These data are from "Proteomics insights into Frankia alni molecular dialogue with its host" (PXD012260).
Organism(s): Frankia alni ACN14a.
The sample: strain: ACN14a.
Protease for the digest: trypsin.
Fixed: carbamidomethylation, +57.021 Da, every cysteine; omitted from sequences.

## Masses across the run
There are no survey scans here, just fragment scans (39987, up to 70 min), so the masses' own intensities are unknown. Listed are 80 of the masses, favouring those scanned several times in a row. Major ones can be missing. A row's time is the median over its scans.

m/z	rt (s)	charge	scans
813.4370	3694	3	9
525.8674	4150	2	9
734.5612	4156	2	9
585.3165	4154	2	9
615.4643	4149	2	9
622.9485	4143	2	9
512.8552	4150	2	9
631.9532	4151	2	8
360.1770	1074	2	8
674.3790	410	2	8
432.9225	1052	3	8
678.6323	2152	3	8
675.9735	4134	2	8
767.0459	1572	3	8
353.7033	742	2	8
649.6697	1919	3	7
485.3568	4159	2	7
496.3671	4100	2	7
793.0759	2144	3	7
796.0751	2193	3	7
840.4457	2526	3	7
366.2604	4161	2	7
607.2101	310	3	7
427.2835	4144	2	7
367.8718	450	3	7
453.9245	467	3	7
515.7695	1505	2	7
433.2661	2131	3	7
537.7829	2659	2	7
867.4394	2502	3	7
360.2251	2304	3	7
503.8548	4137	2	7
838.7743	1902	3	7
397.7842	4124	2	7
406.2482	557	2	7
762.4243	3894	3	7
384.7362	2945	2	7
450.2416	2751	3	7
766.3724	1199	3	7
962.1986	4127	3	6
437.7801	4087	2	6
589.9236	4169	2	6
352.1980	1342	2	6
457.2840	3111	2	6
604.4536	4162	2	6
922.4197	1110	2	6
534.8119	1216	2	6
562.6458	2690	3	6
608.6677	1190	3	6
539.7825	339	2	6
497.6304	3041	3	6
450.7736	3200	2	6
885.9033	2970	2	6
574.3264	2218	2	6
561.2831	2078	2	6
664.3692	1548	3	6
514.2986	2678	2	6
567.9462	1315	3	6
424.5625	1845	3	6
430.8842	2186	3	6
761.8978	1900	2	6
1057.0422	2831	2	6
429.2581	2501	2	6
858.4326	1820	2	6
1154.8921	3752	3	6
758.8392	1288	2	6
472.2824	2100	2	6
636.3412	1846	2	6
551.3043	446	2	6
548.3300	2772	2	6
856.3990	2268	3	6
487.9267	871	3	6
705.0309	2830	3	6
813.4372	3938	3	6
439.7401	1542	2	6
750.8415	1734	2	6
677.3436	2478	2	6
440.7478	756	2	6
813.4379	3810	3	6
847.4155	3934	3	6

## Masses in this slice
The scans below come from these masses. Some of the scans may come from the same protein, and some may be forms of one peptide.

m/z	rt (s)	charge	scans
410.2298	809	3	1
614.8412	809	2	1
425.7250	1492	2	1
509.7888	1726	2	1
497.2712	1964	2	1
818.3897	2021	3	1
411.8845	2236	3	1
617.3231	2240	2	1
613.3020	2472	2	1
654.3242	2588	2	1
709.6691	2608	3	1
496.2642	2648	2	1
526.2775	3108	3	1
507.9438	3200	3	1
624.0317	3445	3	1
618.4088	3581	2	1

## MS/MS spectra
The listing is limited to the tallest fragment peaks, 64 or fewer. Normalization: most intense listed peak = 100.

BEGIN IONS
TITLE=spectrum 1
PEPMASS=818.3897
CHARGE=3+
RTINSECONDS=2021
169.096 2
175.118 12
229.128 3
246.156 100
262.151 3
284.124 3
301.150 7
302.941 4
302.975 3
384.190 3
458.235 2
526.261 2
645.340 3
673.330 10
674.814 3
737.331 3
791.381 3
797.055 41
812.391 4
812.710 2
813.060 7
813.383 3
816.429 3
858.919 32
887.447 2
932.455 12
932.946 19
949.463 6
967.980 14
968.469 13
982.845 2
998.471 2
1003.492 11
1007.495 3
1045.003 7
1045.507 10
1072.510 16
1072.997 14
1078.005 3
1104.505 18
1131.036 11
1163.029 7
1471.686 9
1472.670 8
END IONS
Proposed peptide: KGDM[Oxidation]AAFPLSAAGRDEQAYPDAR
How sure: probable
Peak identities: [(169.096, "b2-NH3"), (175.118, "y1"), (229.128, "y2-NH3"), (246.156, "y2"), (284.124, "b3-NH3"), (301.150, "b3"), (384.190, "b4-CH4SO"), (458.235, "y4"), (526.261, "b6-CH4SO"), (673.330, "b7-CH4SO"), (674.814, "y12^2+"), (737.331, "b7"), (797.055, "precursor-CH4SO^3+"), (812.391, "precursor-H2O^3+"), (812.710, "precursor-NH3^3+"), (858.919, "y16^2+"), (932.455, "y17^2+"), (967.980, "y18^2+"), (998.471, "b19^2+"), (1003.492, "y19^2+"), (1104.505, "b21^2+"), (1131.036, "y22-CH4SO^2+"), (1163.029, "y22^2+")]

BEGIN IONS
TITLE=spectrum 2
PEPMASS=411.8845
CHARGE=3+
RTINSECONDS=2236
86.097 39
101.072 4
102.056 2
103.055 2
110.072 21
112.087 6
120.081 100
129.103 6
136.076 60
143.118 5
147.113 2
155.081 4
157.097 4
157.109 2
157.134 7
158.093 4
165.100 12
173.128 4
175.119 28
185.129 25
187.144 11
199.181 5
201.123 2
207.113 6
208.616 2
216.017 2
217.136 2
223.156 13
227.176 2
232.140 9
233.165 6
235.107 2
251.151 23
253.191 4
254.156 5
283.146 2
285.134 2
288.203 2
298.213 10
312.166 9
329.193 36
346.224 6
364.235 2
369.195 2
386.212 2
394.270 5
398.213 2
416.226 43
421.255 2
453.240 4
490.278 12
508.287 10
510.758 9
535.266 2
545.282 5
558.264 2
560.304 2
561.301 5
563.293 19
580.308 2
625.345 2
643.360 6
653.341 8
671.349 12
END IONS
Proposed peptide: HLLGSYFSPGR
How sure: secure
Peak identities: [(86.097, "imm L/I"), (110.072, "imm H"), (112.087, "imm R-NH3"), (120.081, "imm F"), (136.076, "imm Y"), (155.081, "internal PG"), (157.109, "y1-H2O"), (158.093, "y1-NH3"), (165.100, "y3^2+"), (175.119, "y1"), (199.181, "internal LL-CO"), (207.113, "internal FS-CO"), (208.616, "y4^2+"), (223.156, "a2"), (227.176, "internal LL"), (232.140, "y2"), (235.107, "internal FS"), (251.151, "b2"), (312.166, "y3-NH3"), (329.193, "y3"), (346.224, "b3-H2O"), (364.235, "b3"), (398.213, "y4-H2O"), (416.226, "y4"), (421.255, "b4"), (490.278, "b5-H2O"), (508.287, "b5"), (545.282, "y5-H2O"), (563.293, "y5"), (643.360, "a6"), (653.341, "b6-H2O"), (671.349, "b6")]

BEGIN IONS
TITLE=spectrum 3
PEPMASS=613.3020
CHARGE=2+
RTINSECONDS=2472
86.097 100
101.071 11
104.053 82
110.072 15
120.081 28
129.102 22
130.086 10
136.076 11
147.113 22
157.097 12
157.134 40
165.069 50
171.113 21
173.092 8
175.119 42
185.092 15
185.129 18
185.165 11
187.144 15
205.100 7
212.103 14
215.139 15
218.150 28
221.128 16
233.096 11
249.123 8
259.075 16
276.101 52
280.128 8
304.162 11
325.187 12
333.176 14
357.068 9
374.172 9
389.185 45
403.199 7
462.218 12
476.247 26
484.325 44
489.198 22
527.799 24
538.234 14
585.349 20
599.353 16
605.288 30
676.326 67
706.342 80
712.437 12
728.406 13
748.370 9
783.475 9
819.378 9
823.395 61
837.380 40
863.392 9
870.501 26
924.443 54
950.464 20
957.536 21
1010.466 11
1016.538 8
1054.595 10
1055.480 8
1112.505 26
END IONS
Proposed peptide: LGMTFAEATER
How sure: probable
Peak identities: [(86.097, "imm L/I"), (104.053, "imm M"), (120.081, "imm F"), (171.113, "b2"), (175.119, "y1"), (304.162, "y2"), (403.199, "b4"), (476.247, "y4"), (605.288, "y5"), (676.326, "y6"), (823.395, "y7"), (924.443, "y8"), (1055.480, "y9"), (1112.505, "y10")]
Looks chimeric with: M[Oxidation]QIMPFEDAK (2+), giving y1 147.113, y2 218.150, b2 276.101, y3 333.176, b3 389.185, y4 462.218, y6 706.342, y7 837.380, y8 950.464

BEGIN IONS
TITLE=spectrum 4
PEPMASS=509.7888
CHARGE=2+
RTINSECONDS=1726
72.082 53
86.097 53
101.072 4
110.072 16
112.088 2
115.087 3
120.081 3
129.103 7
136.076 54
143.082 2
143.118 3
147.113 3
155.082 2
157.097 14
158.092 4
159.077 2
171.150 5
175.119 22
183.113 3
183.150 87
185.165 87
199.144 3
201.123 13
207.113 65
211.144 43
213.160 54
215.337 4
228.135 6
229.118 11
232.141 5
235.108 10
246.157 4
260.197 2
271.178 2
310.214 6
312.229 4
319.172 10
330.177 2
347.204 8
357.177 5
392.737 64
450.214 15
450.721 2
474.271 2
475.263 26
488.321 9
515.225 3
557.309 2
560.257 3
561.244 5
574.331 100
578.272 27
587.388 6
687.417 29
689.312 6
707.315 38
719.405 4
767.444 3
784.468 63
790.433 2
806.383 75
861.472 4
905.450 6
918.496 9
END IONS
Proposed peptide: AYPIVQTAR
How sure: secure
Peak identities: [(72.082, "imm V"), (86.097, "imm L/I"), (101.072, "imm Q"), (112.088, "imm R-NH3"), (136.076, "imm Y"), (158.092, "y1-NH3"), (175.119, "y1"), (183.150, "internal PI-CO"), (207.113, "a2"), (211.144, "internal PI"), (228.135, "internal VQ"), (235.108, "b2"), (246.157, "y2"), (310.214, "internal PIV"), (330.177, "y3-NH3"), (347.204, "y3"), (392.737, "y7^2+"), (474.271, "y8^2+"), (475.263, "y4"), (557.309, "y5-NH3"), (574.331, "y5"), (687.417, "y6"), (767.444, "y7-NH3"), (784.468, "y7")]
Looks chimeric with: LVVEQMSGR (2+), giving b2 213.160, y2 232.141, b3 312.229, y3 319.172, y4 450.214, y5 578.272, y6 707.315, y7 806.383, y8 905.450

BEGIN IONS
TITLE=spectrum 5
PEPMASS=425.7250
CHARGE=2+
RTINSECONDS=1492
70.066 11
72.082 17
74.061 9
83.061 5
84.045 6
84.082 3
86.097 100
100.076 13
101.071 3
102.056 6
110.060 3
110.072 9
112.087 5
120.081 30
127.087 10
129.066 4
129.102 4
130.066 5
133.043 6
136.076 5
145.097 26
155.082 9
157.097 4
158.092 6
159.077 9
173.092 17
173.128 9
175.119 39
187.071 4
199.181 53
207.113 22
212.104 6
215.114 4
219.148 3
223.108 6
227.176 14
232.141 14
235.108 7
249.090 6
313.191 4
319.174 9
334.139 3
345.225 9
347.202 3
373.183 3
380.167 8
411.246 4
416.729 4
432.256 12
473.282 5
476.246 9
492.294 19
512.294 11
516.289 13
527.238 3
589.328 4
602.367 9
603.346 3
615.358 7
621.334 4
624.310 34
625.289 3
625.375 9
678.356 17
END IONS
Proposed peptide: ATGEFIGR
How sure: probable
Peak identities: [(74.061, "imm T"), (84.045, "imm E-H2O"), (86.097, "imm L/I"), (102.056, "imm E"), (112.087, "imm R-NH3"), (120.081, "imm F"), (145.097, "a2"), (155.082, "b2-H2O"), (158.092, "y1-NH3"), (159.077, "internal TG"), (173.092, "b2"), (175.119, "y1"), (187.071, "internal GE"), (212.104, "b3-H2O"), (215.114, "y2-NH3"), (232.141, "y2"), (334.139, "internal GEF"), (345.225, "y3"), (492.294, "y4"), (621.334, "y5"), (678.356, "y6")]

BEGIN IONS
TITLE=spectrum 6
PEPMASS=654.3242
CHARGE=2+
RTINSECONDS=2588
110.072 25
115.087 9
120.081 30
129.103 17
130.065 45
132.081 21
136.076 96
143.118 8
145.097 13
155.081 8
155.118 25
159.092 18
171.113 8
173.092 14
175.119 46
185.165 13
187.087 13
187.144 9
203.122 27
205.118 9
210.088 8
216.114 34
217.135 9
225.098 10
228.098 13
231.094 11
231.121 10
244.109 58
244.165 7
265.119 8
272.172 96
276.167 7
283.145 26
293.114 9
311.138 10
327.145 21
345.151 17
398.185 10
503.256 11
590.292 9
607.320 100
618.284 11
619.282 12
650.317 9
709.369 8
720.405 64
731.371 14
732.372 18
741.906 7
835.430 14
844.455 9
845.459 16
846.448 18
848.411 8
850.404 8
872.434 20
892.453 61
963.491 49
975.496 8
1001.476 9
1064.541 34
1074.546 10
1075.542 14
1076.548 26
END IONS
Proposed peptide: GWTAGDIPAYTR
How sure: secure
Peak identities: [(136.076, "imm Y"), (145.097, "internal TA-CO"), (155.081, "internal TA-H2O"), (159.092, "imm W"), (173.092, "internal TA"), (175.119, "y1"), (216.114, "a2"), (244.109, "b2"), (265.119, "internal YT"), (276.167, "y2"), (327.145, "b3-H2O"), (398.185, "b4-H2O"), (590.292, "y5-NH3"), (607.320, "y5"), (720.405, "y6"), (835.430, "y7"), (892.453, "y8"), (963.491, "y9"), (1064.541, "y10")]

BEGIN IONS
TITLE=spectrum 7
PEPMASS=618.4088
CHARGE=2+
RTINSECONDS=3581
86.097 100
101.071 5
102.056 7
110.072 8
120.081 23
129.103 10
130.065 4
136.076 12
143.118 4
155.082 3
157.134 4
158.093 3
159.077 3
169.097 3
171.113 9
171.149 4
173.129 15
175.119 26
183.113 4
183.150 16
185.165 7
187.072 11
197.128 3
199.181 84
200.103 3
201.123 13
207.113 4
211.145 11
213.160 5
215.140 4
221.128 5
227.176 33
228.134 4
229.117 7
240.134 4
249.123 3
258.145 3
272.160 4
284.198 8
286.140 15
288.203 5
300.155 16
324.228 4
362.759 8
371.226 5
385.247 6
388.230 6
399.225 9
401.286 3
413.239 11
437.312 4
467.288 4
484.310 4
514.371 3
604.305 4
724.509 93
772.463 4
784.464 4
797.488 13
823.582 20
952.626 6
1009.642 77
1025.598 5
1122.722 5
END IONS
Proposed peptide: LLGEVPLLLLR
How sure: secure
Peak identities: [(86.097, "imm L/I"), (102.056, "imm E"), (143.118, "internal LG-CO"), (158.093, "y1-NH3"), (159.077, "internal GE-CO"), (171.113, "internal LG"), (175.119, "y1"), (183.150, "internal PL-CO"), (187.072, "internal GE"), (197.128, "internal VP"), (199.181, "a2"), (201.123, "internal EV-CO"), (211.145, "internal PL"), (227.176, "b2"), (229.117, "internal EV"), (284.198, "b3"), (286.140, "internal GEV"), (288.203, "y2"), (300.155, "internal LGE"), (324.228, "internal PLL"), (362.759, "y6^2+"), (385.247, "a4"), (399.225, "internal LGEV"), (401.286, "y3"), (413.239, "b4"), (437.312, "internal PLLL"), (514.371, "y4"), (724.509, "y6"), (823.582, "y7"), (952.626, "y8"), (1009.642, "y9"), (1122.722, "y10")]

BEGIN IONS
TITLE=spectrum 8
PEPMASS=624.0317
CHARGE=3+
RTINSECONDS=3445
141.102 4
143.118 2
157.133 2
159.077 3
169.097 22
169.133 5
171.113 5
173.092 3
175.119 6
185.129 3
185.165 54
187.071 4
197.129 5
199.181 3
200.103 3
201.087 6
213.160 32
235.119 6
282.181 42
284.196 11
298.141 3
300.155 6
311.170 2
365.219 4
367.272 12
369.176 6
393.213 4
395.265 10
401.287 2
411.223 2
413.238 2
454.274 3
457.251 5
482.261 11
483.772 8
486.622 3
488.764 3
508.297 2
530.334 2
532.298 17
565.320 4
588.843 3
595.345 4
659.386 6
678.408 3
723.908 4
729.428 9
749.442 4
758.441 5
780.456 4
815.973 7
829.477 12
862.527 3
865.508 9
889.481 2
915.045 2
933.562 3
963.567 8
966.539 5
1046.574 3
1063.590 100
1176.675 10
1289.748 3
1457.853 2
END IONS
Proposed peptide: IVAEPALIPHAVEELLR
How sure: secure
Peak identities: [(141.102, "internal PA-CO"), (143.118, "internal VA-CO"), (157.133, "internal AL-CO"), (169.097, "internal PA"), (171.113, "internal VA"), (173.092, "internal AE-CO"), (175.119, "y1"), (185.129, "internal AL"), (185.165, "a2"), (201.087, "internal AE"), (213.160, "b2"), (235.119, "internal PH"), (282.181, "internal PAL"), (284.196, "b3"), (298.141, "internal AEP"), (300.155, "internal VAE"), (369.176, "internal AEPA"), (395.265, "internal PALI"), (401.287, "y3"), (411.223, "internal EPAL"), (413.238, "b4"), (483.772, "y8^2+"), (530.334, "y4"), (532.298, "y9^2+"), (588.843, "y10^2+"), (729.428, "y13^2+"), (758.441, "y6"), (829.477, "y7"), (966.539, "y8"), (1063.590, "y9"), (1176.675, "y10"), (1289.748, "y11"), (1457.853, "y13")]
Looks chimeric with: AGLNALTEGLALALGPHVR (3+), giving y4 508.297, y5 565.320, y6 678.408, y7 749.442, y8 862.527, y9 933.562

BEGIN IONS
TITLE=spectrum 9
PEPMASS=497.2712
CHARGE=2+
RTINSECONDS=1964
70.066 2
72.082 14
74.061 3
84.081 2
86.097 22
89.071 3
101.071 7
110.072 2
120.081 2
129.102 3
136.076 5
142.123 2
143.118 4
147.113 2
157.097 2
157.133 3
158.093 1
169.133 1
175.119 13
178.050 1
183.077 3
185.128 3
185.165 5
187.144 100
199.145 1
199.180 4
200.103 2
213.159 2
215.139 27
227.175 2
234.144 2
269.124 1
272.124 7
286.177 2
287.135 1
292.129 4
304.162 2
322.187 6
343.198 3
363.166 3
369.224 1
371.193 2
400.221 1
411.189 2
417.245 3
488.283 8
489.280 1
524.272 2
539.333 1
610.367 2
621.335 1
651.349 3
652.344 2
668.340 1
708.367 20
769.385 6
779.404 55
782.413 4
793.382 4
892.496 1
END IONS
Proposed peptide: TLAGYAIER
How sure: secure
Peak identities: [(74.061, "a1"), (86.097, "imm L/I"), (136.076, "imm Y"), (157.133, "internal LA-CO"), (158.093, "y1-NH3"), (175.119, "y1"), (185.128, "internal LA"), (187.144, "a2"), (215.139, "b2"), (286.177, "b3"), (287.135, "y2-NH3"), (292.129, "internal AGY"), (304.162, "y2"), (343.198, "b4"), (363.166, "internal AGYA"), (400.221, "y3-NH3"), (417.245, "y3"), (488.283, "y4"), (651.349, "y5"), (708.367, "y6"), (779.404, "y7"), (892.496, "y8")]

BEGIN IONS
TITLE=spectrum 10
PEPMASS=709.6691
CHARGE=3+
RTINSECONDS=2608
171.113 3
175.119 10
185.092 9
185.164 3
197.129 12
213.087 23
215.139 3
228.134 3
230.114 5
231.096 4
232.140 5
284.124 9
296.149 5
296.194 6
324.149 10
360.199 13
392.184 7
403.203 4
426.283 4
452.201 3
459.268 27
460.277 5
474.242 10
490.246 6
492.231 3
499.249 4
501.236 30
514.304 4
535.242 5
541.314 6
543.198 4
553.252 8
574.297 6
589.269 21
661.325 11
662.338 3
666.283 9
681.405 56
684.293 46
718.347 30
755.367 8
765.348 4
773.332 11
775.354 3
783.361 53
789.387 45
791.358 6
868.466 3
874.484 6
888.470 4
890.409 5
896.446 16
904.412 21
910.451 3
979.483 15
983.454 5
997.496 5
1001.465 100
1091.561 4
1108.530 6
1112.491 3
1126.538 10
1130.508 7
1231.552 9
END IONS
Proposed peptide: HWGATMVLTEPDAGSDVGAGR
How sure: secure
Peak identities: [(175.119, "y1"), (185.092, "internal PD-CO"), (197.129, "internal LT-H2O"), (213.087, "internal PD"), (215.139, "internal LT"), (228.134, "internal VGA"), (230.114, "internal GAT"), (231.096, "internal TE"), (232.140, "y2"), (284.124, "internal PDA"), (296.149, "a2"), (324.149, "b2"), (360.199, "y4"), (392.184, "b7^2+"), (403.203, "internal ATMV"), (452.201, "b4"), (459.268, "y5"), (490.246, "b9-H2O^2+"), (492.231, "y11-H2O^2+"), (499.249, "b9^2+"), (501.236, "y11^2+"), (535.242, "b5-H2O"), (553.252, "b5"), (574.297, "y6"), (661.325, "y7"), (666.283, "b6-H2O"), (684.293, "b6"), (718.347, "y8"), (755.367, "a7"), (765.348, "b7-H2O"), (783.361, "b7"), (789.387, "y9"), (896.446, "b8"), (904.412, "y10"), (979.483, "b9-H2O"), (983.454, "y11-H2O"), (997.496, "b9"), (1001.465, "y11"), (1108.530, "b10-H2O"), (1112.491, "y12-H2O"), (1126.538, "b10"), (1130.508, "y12"), (1231.552, "y13")]

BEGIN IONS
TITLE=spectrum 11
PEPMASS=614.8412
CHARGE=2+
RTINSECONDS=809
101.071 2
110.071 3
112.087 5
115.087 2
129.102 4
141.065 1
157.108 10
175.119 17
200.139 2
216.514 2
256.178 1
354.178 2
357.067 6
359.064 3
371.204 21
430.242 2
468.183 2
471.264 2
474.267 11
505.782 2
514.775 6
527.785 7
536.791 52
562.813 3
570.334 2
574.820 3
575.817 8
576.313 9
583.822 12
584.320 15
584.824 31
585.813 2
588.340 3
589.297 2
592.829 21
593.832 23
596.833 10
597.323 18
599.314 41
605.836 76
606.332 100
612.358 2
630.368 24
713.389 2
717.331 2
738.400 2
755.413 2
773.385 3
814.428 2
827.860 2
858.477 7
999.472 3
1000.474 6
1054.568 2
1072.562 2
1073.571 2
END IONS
Proposed peptide: RVDLDRPTTR
How sure: secure
Peak identities: [(112.087, "imm R-NH3"), (157.108, "y1-H2O"), (175.119, "y1"), (256.178, "b2"), (354.178, "b3-NH3"), (371.204, "b3"), (474.267, "y4"), (527.785, "b9^2+"), (536.791, "y9^2+"), (599.314, "b5"), (605.836, "precursor-H2O^2+"), (606.332, "precursor-NH3^2+"), (612.358, "y5-H2O"), (630.368, "y5"), (755.413, "b6"), (858.477, "y7"), (1054.568, "b9")]

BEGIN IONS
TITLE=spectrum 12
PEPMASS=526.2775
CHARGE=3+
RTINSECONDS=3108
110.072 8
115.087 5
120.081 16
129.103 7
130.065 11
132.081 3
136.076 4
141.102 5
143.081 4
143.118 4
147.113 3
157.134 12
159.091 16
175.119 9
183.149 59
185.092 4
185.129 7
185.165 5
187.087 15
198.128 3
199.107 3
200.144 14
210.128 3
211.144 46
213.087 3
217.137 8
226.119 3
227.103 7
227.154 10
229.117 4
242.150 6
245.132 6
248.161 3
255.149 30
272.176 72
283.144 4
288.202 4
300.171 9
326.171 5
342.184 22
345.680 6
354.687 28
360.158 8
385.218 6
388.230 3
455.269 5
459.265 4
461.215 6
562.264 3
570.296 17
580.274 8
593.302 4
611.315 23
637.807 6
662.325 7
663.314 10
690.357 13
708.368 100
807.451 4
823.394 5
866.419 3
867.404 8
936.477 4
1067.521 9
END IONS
Proposed peptide: WIPIMLDPPEHTK
How sure: secure
Peak identities: [(110.072, "imm H"), (129.103, "y1-H2O"), (147.113, "y1"), (159.091, "imm W"), (183.149, "internal IP-CO"), (185.092, "internal DP-CO"), (199.107, "internal PE-CO"), (211.144, "internal IP"), (213.087, "internal DP"), (217.137, "internal IM-CO"), (227.103, "internal PE"), (229.117, "internal LD"), (245.132, "internal IM"), (248.161, "y2"), (272.176, "a2"), (300.171, "b2"), (326.171, "internal LDP"), (342.184, "internal PIM"), (345.680, "y6-H2O^2+"), (354.687, "y6^2+"), (360.158, "internal MLD"), (385.218, "y3"), (455.269, "internal IPIM"), (461.215, "internal PPEH"), (562.264, "internal PPEHT"), (570.296, "internal PIMLD"), (593.302, "y5-H2O"), (611.315, "y5"), (690.357, "y6-H2O"), (708.368, "y6"), (823.394, "y7"), (936.477, "y8"), (1067.521, "y9")]

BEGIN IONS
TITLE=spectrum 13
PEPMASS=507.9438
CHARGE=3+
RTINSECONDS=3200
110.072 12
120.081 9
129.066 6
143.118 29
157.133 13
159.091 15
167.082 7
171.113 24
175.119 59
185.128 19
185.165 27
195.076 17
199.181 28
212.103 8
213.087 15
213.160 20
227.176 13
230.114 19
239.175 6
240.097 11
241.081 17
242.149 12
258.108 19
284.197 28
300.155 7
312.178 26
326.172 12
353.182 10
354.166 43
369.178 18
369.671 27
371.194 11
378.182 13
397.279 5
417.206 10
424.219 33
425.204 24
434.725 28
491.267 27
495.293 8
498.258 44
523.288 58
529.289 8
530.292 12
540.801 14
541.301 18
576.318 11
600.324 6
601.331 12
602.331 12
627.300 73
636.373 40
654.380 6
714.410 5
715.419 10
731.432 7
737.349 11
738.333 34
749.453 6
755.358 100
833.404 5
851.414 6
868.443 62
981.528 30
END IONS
Proposed peptide: QELAVLLQEWHR
How sure: secure
Peak identities: [(110.072, "imm H"), (143.118, "internal AV-CO"), (157.133, "internal LA-CO"), (159.091, "imm W"), (171.113, "internal AV"), (175.119, "y1"), (185.128, "internal LA"), (185.165, "internal VL-CO"), (199.181, "internal LL-CO"), (213.160, "internal VL"), (227.176, "internal LL"), (230.114, "a2"), (240.097, "b2-H2O"), (241.081, "b2-NH3"), (242.149, "internal LQ"), (258.108, "b2"), (284.197, "internal LAV"), (312.178, "y2"), (353.182, "b3-H2O"), (354.166, "b3-NH3"), (369.178, "y5-H2O^2+"), (369.671, "y5-NH3^2+"), (371.194, "b3"), (378.182, "y5^2+"), (397.279, "internal LAVL"), (424.219, "b4-H2O"), (425.204, "b4-NH3"), (434.725, "y6^2+"), (491.267, "y7^2+"), (498.258, "y3"), (523.288, "b5-H2O"), (540.801, "y8^2+"), (541.301, "b5"), (576.318, "y9^2+"), (627.300, "y4"), (636.373, "b6-H2O"), (654.380, "b6"), (737.349, "y5-H2O"), (738.333, "y5-NH3"), (749.453, "b7-H2O"), (755.358, "y5"), (851.414, "y6-NH3"), (868.443, "y6"), (981.528, "y7")]

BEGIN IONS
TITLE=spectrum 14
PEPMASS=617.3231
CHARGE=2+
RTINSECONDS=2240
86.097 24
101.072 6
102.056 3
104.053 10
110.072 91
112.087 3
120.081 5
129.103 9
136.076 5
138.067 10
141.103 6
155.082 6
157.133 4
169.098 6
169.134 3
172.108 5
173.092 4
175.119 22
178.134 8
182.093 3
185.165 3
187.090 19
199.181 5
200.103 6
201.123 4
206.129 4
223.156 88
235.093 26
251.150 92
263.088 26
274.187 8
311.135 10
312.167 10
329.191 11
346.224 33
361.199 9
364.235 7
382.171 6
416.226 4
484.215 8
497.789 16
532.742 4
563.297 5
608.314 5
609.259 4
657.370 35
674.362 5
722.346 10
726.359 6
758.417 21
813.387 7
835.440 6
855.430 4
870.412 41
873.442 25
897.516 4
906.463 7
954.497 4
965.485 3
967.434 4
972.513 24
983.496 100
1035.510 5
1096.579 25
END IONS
Same neutral mass as scan 2, at another charge and at about the same time. The peaks in common include that scan's b2, b3, y1, y3, y4 and y5.
Proposed peptide: HLLGSYFSPGR
How sure: secure
Peak identities: [(86.097, "imm L/I"), (110.072, "imm H"), (112.087, "imm R-NH3"), (120.081, "imm F"), (136.076, "imm Y"), (155.082, "internal PG"), (175.119, "y1"), (223.156, "a2"), (251.150, "b2"), (312.167, "y3-NH3"), (329.191, "y3"), (346.224, "b3-H2O"), (364.235, "b3"), (416.226, "y4"), (563.297, "y5"), (608.314, "precursor-H2O^2+"), (726.359, "y6"), (813.387, "y7"), (870.412, "y8"), (965.485, "y9-H2O"), (983.496, "y9"), (1096.579, "y10")]

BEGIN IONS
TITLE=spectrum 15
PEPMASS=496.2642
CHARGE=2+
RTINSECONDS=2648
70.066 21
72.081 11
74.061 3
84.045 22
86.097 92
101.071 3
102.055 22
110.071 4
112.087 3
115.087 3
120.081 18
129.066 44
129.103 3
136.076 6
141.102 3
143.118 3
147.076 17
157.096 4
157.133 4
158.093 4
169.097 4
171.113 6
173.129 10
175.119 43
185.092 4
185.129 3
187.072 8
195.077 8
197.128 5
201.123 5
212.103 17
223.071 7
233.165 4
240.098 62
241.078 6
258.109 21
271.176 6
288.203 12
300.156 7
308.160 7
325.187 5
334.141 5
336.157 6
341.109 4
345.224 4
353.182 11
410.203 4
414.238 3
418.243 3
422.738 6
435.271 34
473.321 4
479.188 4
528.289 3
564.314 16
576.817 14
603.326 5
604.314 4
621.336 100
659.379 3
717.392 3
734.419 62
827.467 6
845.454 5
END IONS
Proposed peptide: EQLGEFLR
How sure: secure
Peak identities: [(84.045, "imm E-H2O"), (86.097, "imm L/I"), (101.071, "imm Q"), (102.055, "a1"), (112.087, "imm R-NH3"), (120.081, "imm F"), (143.118, "internal LG-CO"), (158.093, "y1-NH3"), (171.113, "internal LG"), (175.119, "y1"), (187.072, "internal GE"), (240.098, "b2-H2O"), (258.109, "b2"), (271.176, "y2-NH3"), (288.203, "y2"), (300.156, "internal LGE"), (334.141, "internal GEF"), (353.182, "b3-H2O"), (410.203, "b4-H2O"), (418.243, "y3-NH3"), (422.738, "y7-H2O^2+"), (435.271, "y3"), (564.314, "y4"), (603.326, "y5-H2O"), (604.314, "y5-NH3"), (621.336, "y5"), (717.392, "y6-NH3"), (734.419, "y6"), (845.454, "y7-NH3")]

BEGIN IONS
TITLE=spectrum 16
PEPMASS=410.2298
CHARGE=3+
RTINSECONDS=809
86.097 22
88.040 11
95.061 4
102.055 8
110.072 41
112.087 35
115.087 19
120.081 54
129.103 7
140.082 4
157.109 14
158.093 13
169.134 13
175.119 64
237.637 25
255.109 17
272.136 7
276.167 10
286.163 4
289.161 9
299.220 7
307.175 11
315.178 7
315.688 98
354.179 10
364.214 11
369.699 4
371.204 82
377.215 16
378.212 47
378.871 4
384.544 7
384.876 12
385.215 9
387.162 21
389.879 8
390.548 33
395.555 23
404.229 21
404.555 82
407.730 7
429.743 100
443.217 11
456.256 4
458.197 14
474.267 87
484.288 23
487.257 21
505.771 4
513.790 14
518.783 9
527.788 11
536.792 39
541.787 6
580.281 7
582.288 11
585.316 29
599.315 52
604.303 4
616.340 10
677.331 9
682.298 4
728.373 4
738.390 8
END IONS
Same neutral mass as scan 11, at another charge and at about the same time. Recurring here: that scan's b3, b5, b9^2+, y1, y4 and y9^2+.
Proposed peptide: RVDLDRPTTR
How sure: secure
Peak identities: [(86.097, "imm L/I"), (88.040, "imm D"), (112.087, "imm R-NH3"), (120.081, "b2-NH3^2+"), (157.109, "y1-H2O"), (158.093, "y1-NH3"), (175.119, "y1"), (237.637, "y4^2+"), (272.136, "internal DR"), (276.167, "y2"), (307.175, "y5-NH3^2+"), (315.688, "y5^2+"), (354.179, "b3-NH3"), (369.699, "b6-NH3^2+"), (371.204, "b3"), (377.215, "y3"), (378.212, "b6^2+"), (404.229, "precursor-H2O^3+"), (404.555, "precursor-NH3^3+"), (429.743, "y7^2+"), (443.217, "internal VDLD"), (456.256, "y4-H2O"), (474.267, "y4"), (484.288, "b4"), (487.257, "y8^2+"), (518.783, "b9-H2O^2+"), (527.788, "b9^2+"), (536.792, "y9^2+"), (582.288, "b5-NH3"), (599.315, "b5"), (728.373, "y6-NH3"), (738.390, "b6-NH3")]

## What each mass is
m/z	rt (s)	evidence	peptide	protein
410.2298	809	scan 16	RVDLDRPTTR	Cytochrome P450 (Q0RIB5)
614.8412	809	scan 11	RVDLDRPTTR	Cytochrome P450 (Q0RIB5)
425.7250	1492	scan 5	ATGEFIGR	Acetyltransferase protein (Q0RFR1)
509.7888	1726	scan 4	AYPIVQTAR	Cytochrome P450 (Q0RIB5)
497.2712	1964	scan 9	TLAGYAIER	Broad-specificity linear acyl-CoA dehydrogenase FadE5 (Q0RUJ1)
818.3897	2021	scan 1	KGDM[Oxidation]AAFPLSAAGRDEQAYPDAR	Cytochrome P450 (Q0RIB5)
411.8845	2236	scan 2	HLLGSYFSPGR	Cytochrome P450 (Q0RIB5)
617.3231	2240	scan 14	HLLGSYFSPGR	Cytochrome P450 (Q0RIB5)
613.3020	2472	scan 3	LGMTFAEATER	Acetyltransferase protein (Q0RFR1)
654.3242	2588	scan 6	GWTAGDIPAYTR	Acetyltransferase protein (Q0RFR1)
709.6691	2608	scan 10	HWGATMVLTEPDAGSDVGAGR	Broad-specificity linear acyl-CoA dehydrogenase FadE5 (Q0RUJ1)
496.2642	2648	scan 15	EQLGEFLR	Cytochrome P450 (Q0RIB5)
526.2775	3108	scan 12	WIPIMLDPPEHTK	Cytochrome P450 (Q0RIB5)
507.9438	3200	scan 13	QELAVLLQEWHR	Cytochrome P450 (Q0RIB5)
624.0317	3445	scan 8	IVAEPALIPHAVEELLR	Cytochrome P450 (Q0RIB5)
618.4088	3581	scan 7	LLGEVPLLLLR	Rieske domain-containing protein (Q0RSS1)

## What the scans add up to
- Scans 1, 2, 4, 8, 11, 12, 13, 14, 15 and 16: 8 peptides of Cytochrome P450 (FRAAL4113, Q0RIB5). These scans cover residues 73-85, 88-98, 147-154, 257-282, 297-329 and 348-359 of its 389 residues.
- Scans 3, 5 and 6: 3 peptides of Acetyltransferase protein (FRAAL5040, Q0RFR1). These scans cover residues 26-37, 82-89 and 155-165 of its 188 residues.
- Scans 9 and 10: 2 peptides of Broad-specificity linear acyl-CoA dehydrogenase FadE5 (FRAAL0066, Q0RUJ1). These scans cover residues 199-228 of its 667 residues.